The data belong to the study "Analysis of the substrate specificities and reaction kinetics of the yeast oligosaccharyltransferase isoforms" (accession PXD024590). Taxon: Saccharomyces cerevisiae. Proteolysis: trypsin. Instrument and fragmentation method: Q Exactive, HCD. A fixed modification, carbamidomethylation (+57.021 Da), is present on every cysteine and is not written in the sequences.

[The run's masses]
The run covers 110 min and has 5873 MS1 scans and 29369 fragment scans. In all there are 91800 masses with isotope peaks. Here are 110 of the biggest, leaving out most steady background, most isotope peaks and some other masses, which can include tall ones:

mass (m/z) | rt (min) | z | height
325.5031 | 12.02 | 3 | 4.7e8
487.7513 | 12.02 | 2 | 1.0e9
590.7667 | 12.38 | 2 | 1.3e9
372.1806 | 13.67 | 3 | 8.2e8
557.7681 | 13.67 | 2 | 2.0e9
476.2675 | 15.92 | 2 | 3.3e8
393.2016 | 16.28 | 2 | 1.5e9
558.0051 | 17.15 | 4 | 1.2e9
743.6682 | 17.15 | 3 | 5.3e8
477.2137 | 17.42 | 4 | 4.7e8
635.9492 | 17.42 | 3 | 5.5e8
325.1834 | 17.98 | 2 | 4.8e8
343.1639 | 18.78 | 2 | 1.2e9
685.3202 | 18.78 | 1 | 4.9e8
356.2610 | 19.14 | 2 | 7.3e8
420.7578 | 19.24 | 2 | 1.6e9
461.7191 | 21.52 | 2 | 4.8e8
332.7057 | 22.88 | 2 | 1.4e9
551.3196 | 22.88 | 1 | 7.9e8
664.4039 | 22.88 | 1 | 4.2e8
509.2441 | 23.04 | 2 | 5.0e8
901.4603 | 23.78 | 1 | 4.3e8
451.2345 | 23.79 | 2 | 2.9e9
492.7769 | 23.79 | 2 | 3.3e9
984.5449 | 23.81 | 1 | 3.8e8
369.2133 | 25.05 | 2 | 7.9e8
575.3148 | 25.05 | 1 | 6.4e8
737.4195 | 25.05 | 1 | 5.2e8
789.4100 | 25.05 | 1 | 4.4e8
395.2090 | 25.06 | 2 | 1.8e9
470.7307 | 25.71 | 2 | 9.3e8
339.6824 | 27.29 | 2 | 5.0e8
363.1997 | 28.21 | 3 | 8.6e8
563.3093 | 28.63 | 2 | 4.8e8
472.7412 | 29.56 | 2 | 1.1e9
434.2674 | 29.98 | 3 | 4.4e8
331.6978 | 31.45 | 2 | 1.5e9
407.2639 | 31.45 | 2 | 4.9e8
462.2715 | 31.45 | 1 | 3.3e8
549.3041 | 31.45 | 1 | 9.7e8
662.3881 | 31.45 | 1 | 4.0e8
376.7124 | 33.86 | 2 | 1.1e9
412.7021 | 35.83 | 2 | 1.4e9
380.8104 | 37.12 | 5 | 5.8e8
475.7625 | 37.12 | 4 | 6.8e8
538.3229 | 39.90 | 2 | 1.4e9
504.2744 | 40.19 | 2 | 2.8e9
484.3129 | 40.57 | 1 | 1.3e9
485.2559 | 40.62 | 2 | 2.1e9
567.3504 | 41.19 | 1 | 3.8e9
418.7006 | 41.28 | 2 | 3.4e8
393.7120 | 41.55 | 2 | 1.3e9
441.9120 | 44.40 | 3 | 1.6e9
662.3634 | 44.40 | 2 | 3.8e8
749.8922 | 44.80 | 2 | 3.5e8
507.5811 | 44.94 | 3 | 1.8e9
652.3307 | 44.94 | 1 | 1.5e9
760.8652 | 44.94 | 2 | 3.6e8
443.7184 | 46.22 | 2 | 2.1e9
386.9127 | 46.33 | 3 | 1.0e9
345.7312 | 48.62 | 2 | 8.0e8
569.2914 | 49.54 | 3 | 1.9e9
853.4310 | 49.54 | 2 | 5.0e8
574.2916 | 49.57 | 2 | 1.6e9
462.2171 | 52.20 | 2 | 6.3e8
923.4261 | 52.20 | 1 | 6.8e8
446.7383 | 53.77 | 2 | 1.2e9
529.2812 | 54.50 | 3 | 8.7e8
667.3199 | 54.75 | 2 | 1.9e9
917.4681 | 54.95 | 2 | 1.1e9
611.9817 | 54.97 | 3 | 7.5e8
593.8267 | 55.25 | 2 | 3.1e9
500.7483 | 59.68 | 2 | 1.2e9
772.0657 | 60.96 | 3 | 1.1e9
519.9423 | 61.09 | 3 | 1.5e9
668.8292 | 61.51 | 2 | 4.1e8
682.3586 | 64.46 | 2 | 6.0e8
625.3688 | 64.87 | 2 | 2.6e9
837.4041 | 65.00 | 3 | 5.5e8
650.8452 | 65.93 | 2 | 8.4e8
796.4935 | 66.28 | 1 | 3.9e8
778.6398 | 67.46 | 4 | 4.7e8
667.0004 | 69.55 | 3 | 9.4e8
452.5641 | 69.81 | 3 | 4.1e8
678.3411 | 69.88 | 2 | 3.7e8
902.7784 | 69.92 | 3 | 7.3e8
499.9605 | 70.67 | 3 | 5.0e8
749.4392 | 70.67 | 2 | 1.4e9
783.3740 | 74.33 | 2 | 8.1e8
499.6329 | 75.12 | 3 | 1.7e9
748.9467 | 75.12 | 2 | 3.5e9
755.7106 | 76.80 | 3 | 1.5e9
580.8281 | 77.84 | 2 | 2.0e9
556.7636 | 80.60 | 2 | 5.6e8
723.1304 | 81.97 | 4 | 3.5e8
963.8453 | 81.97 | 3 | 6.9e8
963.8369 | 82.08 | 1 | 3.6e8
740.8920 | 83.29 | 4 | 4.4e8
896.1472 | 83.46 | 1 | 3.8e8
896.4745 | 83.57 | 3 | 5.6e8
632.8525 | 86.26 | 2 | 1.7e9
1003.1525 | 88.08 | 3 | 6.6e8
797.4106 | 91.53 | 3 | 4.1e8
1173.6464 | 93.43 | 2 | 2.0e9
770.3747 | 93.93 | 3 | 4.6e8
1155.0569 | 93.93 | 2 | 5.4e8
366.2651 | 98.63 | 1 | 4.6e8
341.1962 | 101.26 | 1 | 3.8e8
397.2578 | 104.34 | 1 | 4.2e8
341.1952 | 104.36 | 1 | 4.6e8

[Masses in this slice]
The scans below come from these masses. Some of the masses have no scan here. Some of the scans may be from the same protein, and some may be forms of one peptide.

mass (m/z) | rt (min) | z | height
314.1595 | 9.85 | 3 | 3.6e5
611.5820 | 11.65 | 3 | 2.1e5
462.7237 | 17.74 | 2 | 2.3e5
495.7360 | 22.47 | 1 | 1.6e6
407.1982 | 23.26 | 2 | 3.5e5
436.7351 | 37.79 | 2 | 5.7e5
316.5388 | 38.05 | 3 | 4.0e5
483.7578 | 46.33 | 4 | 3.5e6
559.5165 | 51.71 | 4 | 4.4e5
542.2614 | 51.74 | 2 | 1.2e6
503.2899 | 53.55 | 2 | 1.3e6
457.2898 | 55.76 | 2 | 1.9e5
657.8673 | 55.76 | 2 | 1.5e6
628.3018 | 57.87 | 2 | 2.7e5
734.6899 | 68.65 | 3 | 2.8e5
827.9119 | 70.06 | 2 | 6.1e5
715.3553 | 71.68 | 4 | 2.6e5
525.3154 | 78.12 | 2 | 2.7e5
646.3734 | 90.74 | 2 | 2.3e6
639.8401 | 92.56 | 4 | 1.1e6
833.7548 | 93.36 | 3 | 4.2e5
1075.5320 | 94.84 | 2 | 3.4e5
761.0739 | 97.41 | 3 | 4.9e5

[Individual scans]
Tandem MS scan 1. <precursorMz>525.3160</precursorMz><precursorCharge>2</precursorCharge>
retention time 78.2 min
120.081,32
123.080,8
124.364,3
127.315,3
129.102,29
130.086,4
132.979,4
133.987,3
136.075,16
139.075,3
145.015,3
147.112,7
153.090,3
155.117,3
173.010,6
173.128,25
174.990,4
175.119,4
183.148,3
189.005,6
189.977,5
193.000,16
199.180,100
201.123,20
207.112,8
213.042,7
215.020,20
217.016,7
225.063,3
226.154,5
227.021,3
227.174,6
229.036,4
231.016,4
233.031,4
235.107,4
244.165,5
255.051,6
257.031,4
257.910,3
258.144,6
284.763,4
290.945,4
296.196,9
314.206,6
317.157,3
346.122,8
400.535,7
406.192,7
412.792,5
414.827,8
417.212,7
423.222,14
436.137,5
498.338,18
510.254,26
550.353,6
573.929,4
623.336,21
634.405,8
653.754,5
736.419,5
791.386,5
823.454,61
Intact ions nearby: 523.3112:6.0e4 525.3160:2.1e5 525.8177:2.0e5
ID: LISILSFEK
Match probability: 99%
Marked peaks: imm F (120.08) | y1-H2O (129.10) | y1-NH3 (130.09) | y1 (147.11) | internal-IS-CO (173.13) | a2 (199.18) | internal-IS (201.12) | internal-SF-CO (207.11) | b2 (227.17) | internal-SF (235.11) | y2-H2O (258.14) | b3-H2O (296.20) | b3 (314.21) | y3-NH3 (406.19) | y3 (423.22) | y4 (510.25) | y5 (623.34) | y6 (736.42) | y7 (823.45)

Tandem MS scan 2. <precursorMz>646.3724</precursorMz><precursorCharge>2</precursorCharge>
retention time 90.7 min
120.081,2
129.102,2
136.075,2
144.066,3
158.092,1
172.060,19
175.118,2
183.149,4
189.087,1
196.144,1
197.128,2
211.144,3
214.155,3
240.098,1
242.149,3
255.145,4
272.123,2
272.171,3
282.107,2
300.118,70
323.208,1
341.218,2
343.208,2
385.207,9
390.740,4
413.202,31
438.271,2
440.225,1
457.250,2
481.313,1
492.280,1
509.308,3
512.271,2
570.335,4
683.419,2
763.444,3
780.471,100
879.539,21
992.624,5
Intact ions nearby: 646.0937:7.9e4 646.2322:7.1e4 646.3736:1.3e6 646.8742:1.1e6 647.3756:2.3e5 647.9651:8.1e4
ID: none found

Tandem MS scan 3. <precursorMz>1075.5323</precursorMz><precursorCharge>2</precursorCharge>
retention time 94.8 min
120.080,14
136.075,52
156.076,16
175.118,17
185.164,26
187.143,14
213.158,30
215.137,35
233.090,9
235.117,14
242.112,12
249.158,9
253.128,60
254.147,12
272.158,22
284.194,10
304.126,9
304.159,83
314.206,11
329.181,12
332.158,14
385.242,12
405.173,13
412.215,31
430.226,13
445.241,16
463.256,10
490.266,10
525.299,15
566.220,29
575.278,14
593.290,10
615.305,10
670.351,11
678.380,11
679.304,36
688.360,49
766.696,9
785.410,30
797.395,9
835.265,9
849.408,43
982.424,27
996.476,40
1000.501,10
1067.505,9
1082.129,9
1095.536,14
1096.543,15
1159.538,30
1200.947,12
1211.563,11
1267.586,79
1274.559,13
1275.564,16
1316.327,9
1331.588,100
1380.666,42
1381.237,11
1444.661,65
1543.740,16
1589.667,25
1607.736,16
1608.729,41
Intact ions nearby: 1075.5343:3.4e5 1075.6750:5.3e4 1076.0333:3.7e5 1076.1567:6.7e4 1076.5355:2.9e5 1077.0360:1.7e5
ID: LGITGTYLGDYFGILM[Oxidation]DER
Match probability: 99%
Marked peaks: imm F (120.08) | imm Y (136.08) | y1 (175.12) | internal-IT-CO (187.14) | internal-IT (215.14) | internal-GIT-H2O (254.15) | internal-GIT (272.16) | b3 (284.19) | y2 (304.16) | internal-GITG (329.18) | b4 (385.24) | b6-H2O (525.30) | y4 (566.22) | y5-CH4SO (615.31) | y5 (679.30) | b7-H2O (688.36) | y7-CH4SO (785.41) | y7 (849.41) | y8 (996.48) | y9-CH4SO (1095.54) | y9-CH4SO+i (1096.54) | y9 (1159.54) | y11-CH4SO (1267.59) | y10 (1274.56) | y10+i (1275.56) | y11 (1331.59) | y12-CH4SO (1380.67) | y12 (1444.66) | y13-CH4SO (1543.74) | y13 (1607.74)

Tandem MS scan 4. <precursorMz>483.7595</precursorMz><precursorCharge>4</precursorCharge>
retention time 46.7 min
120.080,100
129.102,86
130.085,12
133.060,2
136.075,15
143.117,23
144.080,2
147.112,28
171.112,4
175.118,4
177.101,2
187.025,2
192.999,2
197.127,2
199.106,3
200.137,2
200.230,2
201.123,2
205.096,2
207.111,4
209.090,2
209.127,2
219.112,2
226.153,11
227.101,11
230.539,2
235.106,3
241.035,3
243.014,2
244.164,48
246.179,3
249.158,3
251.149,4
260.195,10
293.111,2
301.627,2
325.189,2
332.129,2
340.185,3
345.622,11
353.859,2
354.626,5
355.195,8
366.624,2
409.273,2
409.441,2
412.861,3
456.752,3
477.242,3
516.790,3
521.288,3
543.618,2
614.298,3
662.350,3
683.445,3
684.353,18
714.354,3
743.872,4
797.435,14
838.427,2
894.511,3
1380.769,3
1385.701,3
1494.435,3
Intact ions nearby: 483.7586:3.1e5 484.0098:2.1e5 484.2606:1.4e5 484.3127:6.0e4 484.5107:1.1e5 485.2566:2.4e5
ID: unassigned

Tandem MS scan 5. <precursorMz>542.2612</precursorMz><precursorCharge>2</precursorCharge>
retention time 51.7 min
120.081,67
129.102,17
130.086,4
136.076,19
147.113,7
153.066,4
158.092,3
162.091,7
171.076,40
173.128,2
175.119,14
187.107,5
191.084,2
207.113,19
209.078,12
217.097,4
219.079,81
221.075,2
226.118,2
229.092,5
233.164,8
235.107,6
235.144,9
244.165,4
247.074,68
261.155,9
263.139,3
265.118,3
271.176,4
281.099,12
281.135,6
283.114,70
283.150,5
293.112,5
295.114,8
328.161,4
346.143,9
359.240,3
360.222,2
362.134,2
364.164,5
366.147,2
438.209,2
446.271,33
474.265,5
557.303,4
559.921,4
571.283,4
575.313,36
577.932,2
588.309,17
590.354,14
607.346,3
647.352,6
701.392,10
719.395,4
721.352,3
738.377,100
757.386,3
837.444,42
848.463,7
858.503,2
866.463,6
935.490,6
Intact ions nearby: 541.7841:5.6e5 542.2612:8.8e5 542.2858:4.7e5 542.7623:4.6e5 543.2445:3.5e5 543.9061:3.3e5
ID: DMVYESALR
Match probability: 99%
Marked peaks: imm Y (136.08) | y1-NH3 (158.09) | y1 (175.12) | a2 (219.08) | internal-VY-CO (235.14) | b2 (247.07) | internal-VY (263.14) | internal-YE-CO (265.12) | y2-NH3 (271.18) | internal-YE (293.11) | b3 (346.14) | y3 (359.24) | y4 (446.27) | y5-H2O (557.30) | y5 (575.31) | y6-NH3 (721.35) | y6 (738.38) | y7 (837.44)
Likely interfering peptide: FSFINNVNK [z=2] - y1 (147.11) | b2 (235.11) | y2 (261.16) | y3 (360.22) | y4 (474.27) | y5 (588.31) | y6 (701.39) | y7 (848.46) | y8 (935.49)

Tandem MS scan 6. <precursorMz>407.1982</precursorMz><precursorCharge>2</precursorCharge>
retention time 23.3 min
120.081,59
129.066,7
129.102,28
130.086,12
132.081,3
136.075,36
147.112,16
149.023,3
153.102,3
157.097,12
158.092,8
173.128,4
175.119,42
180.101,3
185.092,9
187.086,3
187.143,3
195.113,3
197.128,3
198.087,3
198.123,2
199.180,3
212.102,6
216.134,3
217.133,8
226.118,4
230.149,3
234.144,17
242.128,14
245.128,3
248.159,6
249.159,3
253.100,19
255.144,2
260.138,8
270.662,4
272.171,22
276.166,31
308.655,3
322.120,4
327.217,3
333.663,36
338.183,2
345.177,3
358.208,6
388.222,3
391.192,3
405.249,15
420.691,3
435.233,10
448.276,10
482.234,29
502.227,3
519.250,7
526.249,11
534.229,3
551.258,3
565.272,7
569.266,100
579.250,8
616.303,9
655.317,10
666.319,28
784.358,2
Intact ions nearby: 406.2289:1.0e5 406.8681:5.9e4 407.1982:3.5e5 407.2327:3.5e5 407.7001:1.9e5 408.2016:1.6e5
ID: FPSGSYR
Match probability: 80%
Marked peaks: imm F (120.08) | imm Y (136.08) | internal-PS-CO (157.10) | y1-NH3 (158.09) | y1 (175.12) | internal-PS (185.09) | a2 (217.13) | b2 (245.13) | y6²⁺ (333.66) | y2 (338.18) | y4 (482.23) | y5-H2O (551.26) | y5 (569.27) | y6 (666.32)

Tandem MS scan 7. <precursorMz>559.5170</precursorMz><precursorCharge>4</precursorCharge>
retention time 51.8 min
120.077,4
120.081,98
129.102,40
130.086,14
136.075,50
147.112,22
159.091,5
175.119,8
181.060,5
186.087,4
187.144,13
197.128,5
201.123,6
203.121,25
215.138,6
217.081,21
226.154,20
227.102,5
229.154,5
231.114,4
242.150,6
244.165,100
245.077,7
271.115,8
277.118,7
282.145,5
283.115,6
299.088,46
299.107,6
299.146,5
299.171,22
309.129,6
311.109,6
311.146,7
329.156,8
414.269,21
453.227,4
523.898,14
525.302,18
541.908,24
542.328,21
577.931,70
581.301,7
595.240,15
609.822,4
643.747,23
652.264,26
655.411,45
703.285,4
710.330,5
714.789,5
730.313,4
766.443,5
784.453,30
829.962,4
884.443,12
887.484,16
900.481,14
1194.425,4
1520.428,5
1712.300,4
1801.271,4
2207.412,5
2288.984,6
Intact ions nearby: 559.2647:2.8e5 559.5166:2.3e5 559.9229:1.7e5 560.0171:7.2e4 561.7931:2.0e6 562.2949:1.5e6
ID: DEGKHYDTENNFEIQGLPK picked at isotope +1
Match probability: 99%
Marked peaks: imm F (120.08) | y1-H2O (129.10) | y1-NH3 (130.09) | imm Y (136.08) | y1 (147.11) | internal-QG (186.09) | a2 (217.08) | y2-H2O (226.15) | internal-IQ (242.15) | y2 (244.17) | b2 (245.08) | internal-FE (277.12) | internal-IQG (299.17) | y4 (414.27) | y5-NH3 (525.30) | y5 (542.33) | b10²⁺ (595.24) | b11-NH3²⁺ (643.75) | b11²⁺ (652.26) | y6 (655.41) | b6 (730.31) | y7-H2O (766.44) | y7 (784.45)

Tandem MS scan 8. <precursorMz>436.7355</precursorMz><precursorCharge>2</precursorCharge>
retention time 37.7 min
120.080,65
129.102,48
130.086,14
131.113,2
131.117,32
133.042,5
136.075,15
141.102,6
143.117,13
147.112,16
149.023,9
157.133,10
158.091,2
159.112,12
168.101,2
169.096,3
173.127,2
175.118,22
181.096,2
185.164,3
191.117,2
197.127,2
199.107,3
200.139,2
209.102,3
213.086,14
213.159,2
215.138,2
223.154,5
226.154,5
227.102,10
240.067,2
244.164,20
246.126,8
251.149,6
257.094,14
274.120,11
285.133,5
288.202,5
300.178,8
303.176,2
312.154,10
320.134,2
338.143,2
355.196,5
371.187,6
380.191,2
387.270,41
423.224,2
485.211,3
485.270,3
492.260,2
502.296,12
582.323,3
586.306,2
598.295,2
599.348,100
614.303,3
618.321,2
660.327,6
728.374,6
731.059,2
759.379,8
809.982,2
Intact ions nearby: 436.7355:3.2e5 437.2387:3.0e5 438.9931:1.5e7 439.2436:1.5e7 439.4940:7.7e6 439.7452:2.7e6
ID: ICPDVLR
Match probability: 99%
Marked peaks: imm C(cam) (133.04) | y1-NH3 (158.09) | y1 (175.12) | a2 (246.13) | b2 (274.12) | y2 (288.20) | y5²⁺ (300.18) | internal-PDV (312.15) | y6-H2O²⁺ (371.19) | y6²⁺ (380.19) | y3 (387.27) | y4-NH3 (485.27) | y4 (502.30) | y5-NH3 (582.32) | y5 (599.35) | y6 (759.38)

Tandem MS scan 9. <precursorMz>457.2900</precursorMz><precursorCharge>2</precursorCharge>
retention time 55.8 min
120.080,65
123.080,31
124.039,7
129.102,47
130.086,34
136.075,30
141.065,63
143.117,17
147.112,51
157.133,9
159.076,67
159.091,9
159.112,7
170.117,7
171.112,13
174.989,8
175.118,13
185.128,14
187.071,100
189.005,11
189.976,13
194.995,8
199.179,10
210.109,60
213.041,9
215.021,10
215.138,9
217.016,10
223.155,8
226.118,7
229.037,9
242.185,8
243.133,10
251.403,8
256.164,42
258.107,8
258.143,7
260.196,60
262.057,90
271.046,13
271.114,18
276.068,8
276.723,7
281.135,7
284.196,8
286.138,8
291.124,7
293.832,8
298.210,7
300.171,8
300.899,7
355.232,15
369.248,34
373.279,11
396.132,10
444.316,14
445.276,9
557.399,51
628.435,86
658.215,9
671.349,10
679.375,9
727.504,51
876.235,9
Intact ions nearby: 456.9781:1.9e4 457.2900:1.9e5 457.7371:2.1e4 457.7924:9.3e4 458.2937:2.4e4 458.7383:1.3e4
ID: GEVALAIIK
Match probability: 99%
Marked peaks: y1-H2O (129.10) | y1-NH3 (130.09) | y1 (147.11) | a2 (159.08) | b2 (187.07) | y2-H2O (242.19) | internal-ALA (256.16) | a3 (258.14) | y2 (260.20) | internal-VAL (284.20) | b3 (286.14) | internal-LAI (298.21) | internal-VALA (355.23) | internal-ALAI (369.25) | y3 (373.28) | y4 (444.32) | y5 (557.40) | y6 (628.44) | y7 (727.50)

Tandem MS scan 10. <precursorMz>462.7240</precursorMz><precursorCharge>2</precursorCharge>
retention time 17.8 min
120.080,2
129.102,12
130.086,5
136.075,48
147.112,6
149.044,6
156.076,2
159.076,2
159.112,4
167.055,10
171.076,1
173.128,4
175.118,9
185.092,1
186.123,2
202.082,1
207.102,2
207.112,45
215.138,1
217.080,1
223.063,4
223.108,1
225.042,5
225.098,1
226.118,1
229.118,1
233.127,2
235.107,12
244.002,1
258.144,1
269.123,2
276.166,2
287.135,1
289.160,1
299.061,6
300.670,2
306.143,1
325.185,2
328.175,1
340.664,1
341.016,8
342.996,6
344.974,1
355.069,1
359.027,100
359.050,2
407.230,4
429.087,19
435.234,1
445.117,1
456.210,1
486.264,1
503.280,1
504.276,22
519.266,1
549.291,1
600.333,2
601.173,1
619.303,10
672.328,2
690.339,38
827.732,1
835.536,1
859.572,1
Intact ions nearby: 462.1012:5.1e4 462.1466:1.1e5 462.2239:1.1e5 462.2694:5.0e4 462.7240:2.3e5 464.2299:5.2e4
ID: YAADTVER
Match probability: 95%
Marked peaks: imm Y (136.08) | y1 (175.12) | a2 (207.11) | internal-DT (217.08) | internal-VE (229.12) | b2 (235.11) | y2-NH3 (287.14) | b3 (306.14) | y4-H2O (486.26) | y4 (504.28) | y5 (619.30) | y6-H2O (672.33) | y6 (690.34)

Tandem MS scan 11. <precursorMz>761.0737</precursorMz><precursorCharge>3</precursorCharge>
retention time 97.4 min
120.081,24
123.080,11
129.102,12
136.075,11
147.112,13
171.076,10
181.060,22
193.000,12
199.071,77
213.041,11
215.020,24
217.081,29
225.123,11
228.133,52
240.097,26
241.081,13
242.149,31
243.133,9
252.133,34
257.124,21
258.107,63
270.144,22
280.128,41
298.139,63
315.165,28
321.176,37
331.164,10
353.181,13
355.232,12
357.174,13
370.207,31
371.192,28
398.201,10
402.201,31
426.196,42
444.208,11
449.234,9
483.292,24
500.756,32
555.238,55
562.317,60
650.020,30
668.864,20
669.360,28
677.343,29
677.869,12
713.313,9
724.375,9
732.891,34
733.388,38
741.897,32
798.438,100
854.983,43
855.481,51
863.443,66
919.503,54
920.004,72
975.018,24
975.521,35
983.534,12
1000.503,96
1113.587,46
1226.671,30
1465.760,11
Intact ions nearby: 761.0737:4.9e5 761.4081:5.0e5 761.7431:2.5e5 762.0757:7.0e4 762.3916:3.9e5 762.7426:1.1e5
ID: ESVQEIIQQLIHSVDLQSSK
Match probability: 99%
Marked peaks: y1-H2O (129.10) | y1 (147.11) | b2-H2O (199.07) | b2 (217.08) | y4²⁺ (225.12) | internal-VQ (228.13) | internal-QE-H2O (240.10) | internal-IQ (242.15) | internal-EI (243.13) | internal-QQ (257.12) | internal-QE (258.11) | b3-H2O (298.14) | internal-SVQ (315.17) | y3 (321.18) | internal-QEI-H2O (353.18) | internal-IIQ (355.23) | internal-VQE (357.17) | internal-IQQ (370.21) | internal-QEI (371.19) | b4-H2O (426.20) | b4 (444.21) | y4 (449.23) | internal-IIQQ (483.29) | y9²⁺ (500.76) | b5-H2O (555.24) | y5 (562.32) | y12-H2O²⁺ (668.86) | y12-NH3²⁺ (669.36) | y6 (677.34) | y12²⁺ (677.87) | y13-H2O²⁺ (732.89) | y13-NH3²⁺ (733.39) | y13²⁺ (741.90) | y14²⁺ (798.44) | y15²⁺ (854.98) | y15²⁺+i (855.48) | y8 (863.44) | y16²⁺ (919.50) | y16²⁺+i (920.00) | y17-NH3²⁺ (975.02) | y17-NH3²⁺+i (975.52) | y17²⁺ (983.53) | y9 (1000.50) | y10 (1113.59) | y11 (1226.67) | y13-NH3 (1465.76)

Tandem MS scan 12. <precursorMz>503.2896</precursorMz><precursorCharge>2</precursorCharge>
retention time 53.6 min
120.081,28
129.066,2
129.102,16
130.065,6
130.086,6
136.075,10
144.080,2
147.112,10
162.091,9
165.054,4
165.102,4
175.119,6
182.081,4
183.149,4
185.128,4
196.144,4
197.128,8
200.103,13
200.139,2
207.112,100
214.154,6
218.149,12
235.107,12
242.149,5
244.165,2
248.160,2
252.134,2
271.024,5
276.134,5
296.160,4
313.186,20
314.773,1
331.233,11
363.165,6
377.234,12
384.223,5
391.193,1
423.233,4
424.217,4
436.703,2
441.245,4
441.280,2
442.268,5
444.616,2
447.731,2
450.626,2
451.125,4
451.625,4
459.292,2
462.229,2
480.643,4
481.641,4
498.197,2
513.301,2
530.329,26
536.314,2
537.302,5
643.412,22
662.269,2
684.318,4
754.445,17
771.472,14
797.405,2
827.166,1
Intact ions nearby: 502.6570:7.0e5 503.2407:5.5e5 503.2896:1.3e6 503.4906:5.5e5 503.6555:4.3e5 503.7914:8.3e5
ID: SFQIAQLAK
Match probability: 99%
Marked peaks: imm F (120.08) | y1-H2O (129.10) | y1-NH3 (130.09) | y1 (147.11) | internal-IA (185.13) | internal-AQ (200.10) | y2-H2O (200.14) | a2 (207.11) | internal-QI-CO (214.15) | y2 (218.15) | b2 (235.11) | internal-QI (242.15) | internal-FQ (276.13) | internal-QIA (313.19) | y3 (331.23) | b3 (363.17) | internal-AQLA (384.22) | internal-QIAQ (441.25) | y4-H2O (441.28) | y4-NH3 (442.27) | y4 (459.29) | y5-NH3 (513.30) | y5 (530.33) | y6 (643.41) | y7-NH3 (754.45) | y7 (771.47)

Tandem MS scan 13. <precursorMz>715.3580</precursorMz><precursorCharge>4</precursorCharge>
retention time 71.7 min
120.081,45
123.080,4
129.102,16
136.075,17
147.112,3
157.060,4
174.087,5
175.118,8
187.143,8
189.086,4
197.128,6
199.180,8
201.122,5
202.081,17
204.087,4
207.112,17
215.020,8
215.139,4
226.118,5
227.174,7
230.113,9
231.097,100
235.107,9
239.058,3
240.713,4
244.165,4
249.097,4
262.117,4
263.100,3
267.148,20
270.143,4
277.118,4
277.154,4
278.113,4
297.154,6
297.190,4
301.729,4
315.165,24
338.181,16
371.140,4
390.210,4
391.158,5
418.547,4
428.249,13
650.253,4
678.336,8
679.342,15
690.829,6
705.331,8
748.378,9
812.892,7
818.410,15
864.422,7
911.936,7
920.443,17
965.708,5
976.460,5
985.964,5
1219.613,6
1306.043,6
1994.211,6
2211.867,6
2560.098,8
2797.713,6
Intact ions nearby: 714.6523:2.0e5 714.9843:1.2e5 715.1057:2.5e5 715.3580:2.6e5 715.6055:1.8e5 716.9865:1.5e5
ID: NSLLLSNFENTEIDEIRVNNEHEK picked at isotope +1
Match probability: 90%
Marked peaks: imm F (120.08) | y1-H2O (129.10) | y1 (147.11) | a2 (174.09) | b2 (202.08) | y3²⁺ (207.11) | b3-H2O (297.15) | b3 (315.17) | internal-NFE (391.16) | b4 (428.25) | y12²⁺ (748.38) | y13²⁺ (812.89) | y15-NH3²⁺ (911.94) | y15²⁺ (920.44) | y16-NH3²⁺ (976.46)

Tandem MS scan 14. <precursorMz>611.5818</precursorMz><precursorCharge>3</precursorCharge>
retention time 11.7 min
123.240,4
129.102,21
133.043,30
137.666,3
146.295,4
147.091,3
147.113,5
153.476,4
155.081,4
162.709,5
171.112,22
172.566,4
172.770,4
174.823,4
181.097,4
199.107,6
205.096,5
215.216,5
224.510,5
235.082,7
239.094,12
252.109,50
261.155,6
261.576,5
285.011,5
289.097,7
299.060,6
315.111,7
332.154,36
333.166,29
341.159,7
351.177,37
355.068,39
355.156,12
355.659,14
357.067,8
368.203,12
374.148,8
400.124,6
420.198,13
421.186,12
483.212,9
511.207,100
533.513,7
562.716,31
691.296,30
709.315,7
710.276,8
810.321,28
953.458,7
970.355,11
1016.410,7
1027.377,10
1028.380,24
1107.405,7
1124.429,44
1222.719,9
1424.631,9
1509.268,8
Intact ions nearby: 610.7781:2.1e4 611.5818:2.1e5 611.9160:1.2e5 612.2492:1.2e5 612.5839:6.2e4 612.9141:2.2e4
ID: HNVCPTPGCTCQCNK
Match probability: 99%
Marked peaks: y1-H2O (129.10) | imm C(cam) (133.04) | y1 (147.11) | internal-PG (155.08) | internal-PT-CO (171.11) | internal-PT-H2O (181.10) | internal-PT (199.11) | b2-NH3 (235.08) | b2 (252.11) | y2 (261.16) | internal-CQ (289.10) | internal-PGC (315.11) | b3-H2O (333.17) | b3 (351.18) | b6²⁺ (355.16) | internal-NVC (374.15) | y3 (421.19) | a4 (483.21) | b4 (511.21) | y9²⁺ (562.72) | b6-H2O (691.30) | b6 (709.32) | y6 (810.32) | y7 (970.36) | y8 (1027.38) | y9-NH3 (1107.41) | y9 (1124.43)

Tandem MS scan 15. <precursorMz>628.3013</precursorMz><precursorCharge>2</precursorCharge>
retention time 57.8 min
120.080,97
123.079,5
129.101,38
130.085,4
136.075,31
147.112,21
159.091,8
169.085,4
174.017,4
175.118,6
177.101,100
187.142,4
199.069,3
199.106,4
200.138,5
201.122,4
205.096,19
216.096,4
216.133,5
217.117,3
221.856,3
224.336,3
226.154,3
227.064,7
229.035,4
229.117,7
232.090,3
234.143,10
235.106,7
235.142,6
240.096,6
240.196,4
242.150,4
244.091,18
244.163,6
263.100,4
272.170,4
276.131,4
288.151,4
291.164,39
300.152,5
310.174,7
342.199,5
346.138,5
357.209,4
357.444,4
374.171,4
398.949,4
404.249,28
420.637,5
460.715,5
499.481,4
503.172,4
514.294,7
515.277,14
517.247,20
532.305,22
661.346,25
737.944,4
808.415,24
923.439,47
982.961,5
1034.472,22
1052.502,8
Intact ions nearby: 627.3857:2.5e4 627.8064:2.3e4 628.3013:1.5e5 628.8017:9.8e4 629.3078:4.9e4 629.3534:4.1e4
ID: GFQDFEQLGSK
Match probability: 99%
Marked peaks: imm F (120.08) | y1-H2O (129.10) | y1-NH3 (130.09) | y1 (147.11) | a2 (177.10) | b2 (205.10) | internal-QD-CO (216.10) | y2-H2O (216.13) | y2-NH3 (217.12) | y2 (234.14) | internal-DF-CO (235.11) | internal-QL (242.15) | internal-QD (244.09) | internal-DF (263.10) | internal-FQ (276.13) | y3 (291.16) | y4 (404.25) | y5-H2O (514.29) | y5-NH3 (515.28) | y9-H2O²⁺ (517.25) | y5 (532.31) | y6 (661.35) | y7 (808.42) | y8 (923.44) | y9-NH3 (1034.47)

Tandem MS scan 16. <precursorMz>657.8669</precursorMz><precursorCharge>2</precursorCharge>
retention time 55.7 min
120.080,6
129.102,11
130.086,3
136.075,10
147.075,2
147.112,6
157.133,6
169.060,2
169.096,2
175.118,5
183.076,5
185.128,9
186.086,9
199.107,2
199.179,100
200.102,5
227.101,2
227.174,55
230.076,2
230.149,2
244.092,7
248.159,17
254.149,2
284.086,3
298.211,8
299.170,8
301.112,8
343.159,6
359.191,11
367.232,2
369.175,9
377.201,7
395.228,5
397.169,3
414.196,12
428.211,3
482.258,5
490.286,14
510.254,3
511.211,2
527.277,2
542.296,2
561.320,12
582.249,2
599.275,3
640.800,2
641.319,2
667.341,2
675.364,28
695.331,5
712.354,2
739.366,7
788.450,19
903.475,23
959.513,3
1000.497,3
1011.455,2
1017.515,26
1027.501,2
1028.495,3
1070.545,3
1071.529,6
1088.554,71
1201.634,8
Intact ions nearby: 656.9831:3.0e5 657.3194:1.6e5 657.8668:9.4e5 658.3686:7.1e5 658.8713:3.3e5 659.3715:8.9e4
ID: ILANDINALETK
Match probability: 99%
Marked peaks: y1-H2O (129.10) | y1-NH3 (130.09) | y1 (147.11) | internal-LA-CO (157.13) | internal-LA (185.13) | internal-AN (186.09) | a2 (199.18) | b2 (227.17) | internal-ND (230.08) | y2-H2O (230.15) | y2 (248.16) | b3 (298.21) | internal-LAN (299.17) | internal-AND (301.11) | internal-NDI (343.16) | y3-H2O (359.19) | y3 (377.20) | b4-NH3 (395.23) | internal-LAND (414.20) | internal-NALE (428.21) | y4 (490.29) | b5-NH3 (510.25) | b5 (527.28) | y5 (561.32) | y6 (675.36) | y7 (788.45) | y8 (903.48) | y9-NH3 (1000.50) | y9 (1017.52) | y10-H2O (1070.55) | y10-NH3 (1071.53) | y10 (1088.55) | y11 (1201.63)

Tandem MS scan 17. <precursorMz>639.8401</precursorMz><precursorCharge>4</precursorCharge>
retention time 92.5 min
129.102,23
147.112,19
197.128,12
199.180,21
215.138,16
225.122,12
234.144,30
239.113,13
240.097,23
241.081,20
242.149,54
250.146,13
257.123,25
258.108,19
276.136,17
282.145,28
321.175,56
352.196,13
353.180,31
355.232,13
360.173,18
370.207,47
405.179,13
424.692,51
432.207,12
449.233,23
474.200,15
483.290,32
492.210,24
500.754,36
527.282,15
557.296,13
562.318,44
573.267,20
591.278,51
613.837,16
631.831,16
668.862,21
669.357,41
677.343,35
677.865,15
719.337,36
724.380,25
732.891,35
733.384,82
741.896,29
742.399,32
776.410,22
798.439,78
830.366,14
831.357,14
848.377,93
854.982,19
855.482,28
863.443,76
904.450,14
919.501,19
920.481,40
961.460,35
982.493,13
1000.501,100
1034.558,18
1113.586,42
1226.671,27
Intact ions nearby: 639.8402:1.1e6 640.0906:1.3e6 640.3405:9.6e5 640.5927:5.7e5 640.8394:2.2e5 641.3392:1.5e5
Relative to scan 11, this peptide measures about 275.13 Da heavier. Recurring here: that scan's y9²⁺, y10, y11, y12²⁺, y13²⁺, y14²⁺, y15²⁺ and y16²⁺. Moved by the same mass: scan 11's b2 to 492.21 (b4 here), b4 to 719.34 (b6 here).
ID: M[Oxidation]KESVQEIIQQLIHSVDLQSSK
Match probability: 99%
Marked peaks: y1-H2O (129.10) | y1 (147.11) | y4²⁺ (225.12) | y2 (234.14) | internal-QE-H2O (240.10) | internal-IQ (242.15) | internal-QQ (257.12) | internal-QE (258.11) | b2 (276.14) | y3 (321.18) | internal-IIQ (355.23) | b6²⁺ (360.17) | internal-IQQ (370.21) | b3 (405.18) | b7²⁺ (424.69) | y4-NH3 (432.21) | y4 (449.23) | b4-H2O (474.20) | internal-IIQQ (483.29) | b4 (492.21) | y9²⁺ (500.75) | b5-CH4SO (527.28) | y10²⁺ (557.30) | y5 (562.32) | b5-H2O (573.27) | b5 (591.28) | y11²⁺ (613.84) | y12-H2O²⁺ (668.86) | y12-NH3²⁺ (669.36) | y6 (677.34) | y12²⁺ (677.87) | b6 (719.34) | y13-H2O²⁺ (732.89) | y13-NH3²⁺ (733.38) | y13²⁺ (741.90) | y13²⁺+i (742.40) | y7 (776.41) | y14²⁺ (798.44) | b7-H2O (830.37) | b7-NH3 (831.36) | b7 (848.38) | y15²⁺ (854.98) | y15²⁺+i (855.48) | y8 (863.44) | y16²⁺ (919.50) | b8 (961.46) | y9-H2O (982.49) | y9 (1000.50) | y10 (1113.59) | y11 (1226.67)

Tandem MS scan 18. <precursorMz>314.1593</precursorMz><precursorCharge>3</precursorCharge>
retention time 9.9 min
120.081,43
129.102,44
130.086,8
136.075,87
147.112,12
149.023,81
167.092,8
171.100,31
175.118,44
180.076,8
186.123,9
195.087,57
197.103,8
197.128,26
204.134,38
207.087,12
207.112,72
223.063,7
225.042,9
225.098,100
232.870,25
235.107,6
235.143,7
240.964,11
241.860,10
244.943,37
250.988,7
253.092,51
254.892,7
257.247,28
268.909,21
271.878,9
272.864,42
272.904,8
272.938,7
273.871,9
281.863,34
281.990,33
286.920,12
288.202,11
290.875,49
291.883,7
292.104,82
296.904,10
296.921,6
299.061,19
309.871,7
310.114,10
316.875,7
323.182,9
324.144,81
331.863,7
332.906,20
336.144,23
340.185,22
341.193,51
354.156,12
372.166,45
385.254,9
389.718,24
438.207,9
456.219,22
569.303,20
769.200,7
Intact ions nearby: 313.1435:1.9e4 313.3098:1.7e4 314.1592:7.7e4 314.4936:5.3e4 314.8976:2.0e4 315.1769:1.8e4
ID: HSFLDHGK
Match probability: 99%
Marked peaks: imm F (120.08) | y1-H2O (129.10) | y1-NH3 (130.09) | y1 (147.11) | y3²⁺ (171.10) | y2-H2O (186.12) | a2 (197.10) | y2 (204.13) | b2-H2O (207.09) | b2 (225.10) | internal-DHG (310.11) | y3-H2O (323.18) | y3 (341.19) | b3-H2O (354.16) | b3 (372.17) | y4-H2O (438.21) | y4 (456.22) | y5 (569.30)

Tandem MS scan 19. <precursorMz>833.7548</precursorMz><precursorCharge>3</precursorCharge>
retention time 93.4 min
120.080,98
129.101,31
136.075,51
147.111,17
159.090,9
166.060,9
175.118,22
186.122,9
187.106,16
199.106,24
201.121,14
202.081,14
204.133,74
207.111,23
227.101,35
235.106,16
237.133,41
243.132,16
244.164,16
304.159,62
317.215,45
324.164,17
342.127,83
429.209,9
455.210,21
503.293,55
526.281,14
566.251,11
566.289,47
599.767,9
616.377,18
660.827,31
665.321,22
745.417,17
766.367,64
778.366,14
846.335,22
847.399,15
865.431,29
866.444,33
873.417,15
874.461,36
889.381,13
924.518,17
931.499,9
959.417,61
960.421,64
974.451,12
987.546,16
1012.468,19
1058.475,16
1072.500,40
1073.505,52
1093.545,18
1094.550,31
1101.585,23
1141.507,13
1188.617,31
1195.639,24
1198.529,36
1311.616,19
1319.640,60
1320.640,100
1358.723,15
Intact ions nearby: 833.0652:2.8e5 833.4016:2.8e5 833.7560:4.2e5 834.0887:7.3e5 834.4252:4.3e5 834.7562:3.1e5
ID: VHSIEPDSFEGLSNLEEIWLGK
Match probability: 99%
Marked peaks: imm F (120.08) | y1-H2O (129.10) | y1 (147.11) | imm W (159.09) | y2-H2O (186.12) | y2-NH3 (187.11) | y2 (204.13) | b2 (237.13) | y3 (317.22) | b3 (324.16) | internal-EPD (342.13) | internal-EIW (429.21) | internal-IEPD (455.21) | y4 (503.29) | b5 (566.29) | b11²⁺ (599.77) | y5 (616.38) | y6 (745.42) | b7 (778.37) | y7 (874.46) | y8 (987.55) | b9 (1012.47) | y9 (1101.59) | b10 (1141.51) | y10 (1188.62) | b11 (1198.53) | b12 (1311.62) | y12 (1358.72)

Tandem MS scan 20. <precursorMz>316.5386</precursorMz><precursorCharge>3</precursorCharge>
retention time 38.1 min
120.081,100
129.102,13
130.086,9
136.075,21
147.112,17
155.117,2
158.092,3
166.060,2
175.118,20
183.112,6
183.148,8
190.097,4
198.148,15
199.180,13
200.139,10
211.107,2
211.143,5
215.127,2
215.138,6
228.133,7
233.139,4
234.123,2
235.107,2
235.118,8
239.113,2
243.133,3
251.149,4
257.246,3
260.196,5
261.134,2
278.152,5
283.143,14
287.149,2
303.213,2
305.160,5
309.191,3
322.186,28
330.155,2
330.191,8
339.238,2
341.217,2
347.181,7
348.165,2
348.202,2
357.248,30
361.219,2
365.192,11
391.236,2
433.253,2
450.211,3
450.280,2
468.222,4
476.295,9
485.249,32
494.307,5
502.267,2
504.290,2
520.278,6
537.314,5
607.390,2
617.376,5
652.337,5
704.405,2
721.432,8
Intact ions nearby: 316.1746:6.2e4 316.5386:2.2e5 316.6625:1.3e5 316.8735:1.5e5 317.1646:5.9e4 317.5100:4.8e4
ID: LINLHPLK
Match probability: 99%
Marked peaks: y1-H2O (129.10) | y1-NH3 (130.09) | y1 (147.11) | a2 (199.18) | y2 (260.20) | y3-H2O (339.24) | b3 (341.22) | y3 (357.25) | y6²⁺ (361.22) | y4-H2O (476.30) | y4 (494.31) | y5 (607.39) | y6-NH3 (704.41) | y6 (721.43)

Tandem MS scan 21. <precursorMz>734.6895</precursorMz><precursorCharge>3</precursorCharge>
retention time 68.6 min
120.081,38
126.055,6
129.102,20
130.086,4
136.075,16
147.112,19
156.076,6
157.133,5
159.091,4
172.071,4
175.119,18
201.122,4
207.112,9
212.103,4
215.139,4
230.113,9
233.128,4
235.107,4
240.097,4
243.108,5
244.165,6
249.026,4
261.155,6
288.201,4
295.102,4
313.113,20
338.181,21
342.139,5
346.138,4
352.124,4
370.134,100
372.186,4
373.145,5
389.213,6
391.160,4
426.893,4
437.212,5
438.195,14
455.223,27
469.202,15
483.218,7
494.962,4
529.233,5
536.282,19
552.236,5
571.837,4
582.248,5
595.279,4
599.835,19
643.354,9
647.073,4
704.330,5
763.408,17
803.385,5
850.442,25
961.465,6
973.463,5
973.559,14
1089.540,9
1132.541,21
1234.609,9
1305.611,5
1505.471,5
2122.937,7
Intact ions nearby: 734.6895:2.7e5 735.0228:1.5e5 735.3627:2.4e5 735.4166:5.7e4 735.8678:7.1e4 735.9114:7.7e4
ID: none found

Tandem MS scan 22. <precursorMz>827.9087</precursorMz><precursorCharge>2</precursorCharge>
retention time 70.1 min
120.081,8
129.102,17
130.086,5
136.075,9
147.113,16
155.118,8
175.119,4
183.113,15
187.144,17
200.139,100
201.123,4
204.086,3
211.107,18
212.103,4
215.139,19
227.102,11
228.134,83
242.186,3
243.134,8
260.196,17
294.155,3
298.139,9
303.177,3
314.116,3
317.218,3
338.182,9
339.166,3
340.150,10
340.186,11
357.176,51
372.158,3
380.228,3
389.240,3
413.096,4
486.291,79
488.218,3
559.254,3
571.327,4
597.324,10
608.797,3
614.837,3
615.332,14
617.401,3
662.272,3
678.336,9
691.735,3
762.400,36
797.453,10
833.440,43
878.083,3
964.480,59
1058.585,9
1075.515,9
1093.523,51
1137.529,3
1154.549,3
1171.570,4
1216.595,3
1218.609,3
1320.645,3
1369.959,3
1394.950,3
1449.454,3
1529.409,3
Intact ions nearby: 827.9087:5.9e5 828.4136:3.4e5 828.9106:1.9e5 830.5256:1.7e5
ID: unassigned

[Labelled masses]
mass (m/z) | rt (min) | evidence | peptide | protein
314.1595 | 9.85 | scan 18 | HSFLDHGK | MNN11
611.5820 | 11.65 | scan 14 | HNVCPTPGCTCQCNK | SEA4
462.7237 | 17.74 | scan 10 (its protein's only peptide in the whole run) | YAADTVER | YDR541C (rests on one peptide)
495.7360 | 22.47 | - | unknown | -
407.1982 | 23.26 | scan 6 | FPSGSYR (uncertain) | EMP47, if the peptide is right
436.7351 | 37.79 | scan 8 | ICPDVLR | APL6
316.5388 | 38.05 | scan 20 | LINLHPLK | SDS22
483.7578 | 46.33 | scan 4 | unknown | -
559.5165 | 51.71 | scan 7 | DEGKHYDTENNFEIQGLPK picked at isotope +1 | CTR1
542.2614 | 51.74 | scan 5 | DMVYESALR | OPI3
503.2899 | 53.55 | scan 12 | SFQIAQLAK | COX20
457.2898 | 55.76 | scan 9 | GEVALAIIK | APL6
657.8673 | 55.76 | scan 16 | ILANDINALETK | EMP47
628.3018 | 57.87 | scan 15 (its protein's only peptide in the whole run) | GFQDFEQLGSK | YMD8 (rests on one peptide)
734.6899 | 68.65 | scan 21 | unknown | -
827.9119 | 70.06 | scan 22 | unknown | -
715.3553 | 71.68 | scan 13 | NSLLLSNFENTEIDEIRVNNEHEK picked at isotope +1 | SEA4
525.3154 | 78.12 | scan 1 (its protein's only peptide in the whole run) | LISILSFEK | ICE2 (rests on one peptide)
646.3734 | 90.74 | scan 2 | unknown | -
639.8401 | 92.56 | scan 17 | M[Oxidation]KESVQEIIQQLIHSVDLQSSK | OPI3
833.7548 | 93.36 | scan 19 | VHSIEPDSFEGLSNLEEIWLGK | SDS22
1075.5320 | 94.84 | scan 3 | LGITGTYLGDYFGILM[Oxidation]DER | OPI3
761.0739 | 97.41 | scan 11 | ESVQEIIQQLIHSVDLQSSK | OPI3

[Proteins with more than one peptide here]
- Scans 3, 5, 11 and 17: 4 peptides of Phosphatidyl-N-methylethanolamine N-methyltransferase (OPI3, P05375). These scans cover residues 1-22, 76-84 and 119-137 of its 206 residues.
- Scans 8 and 9: 2 peptides of AP-3 complex subunit beta (APL6, P46682). These scans cover residues 171-179 and 525-531 of its 809 residues.
- Scans 13 and 14: 2 peptides of SEH-associated protein 4 (SEA4, P38164). These scans cover residues 411-434 and 1024-1038 of its 1038 residues.
- Scans 19 and 20: 2 peptides of Protein phosphatase 1 regulatory subunit SDS22 (SDS22, P36047). These scans cover residues 169-190 and 196-203 of its 338 residues.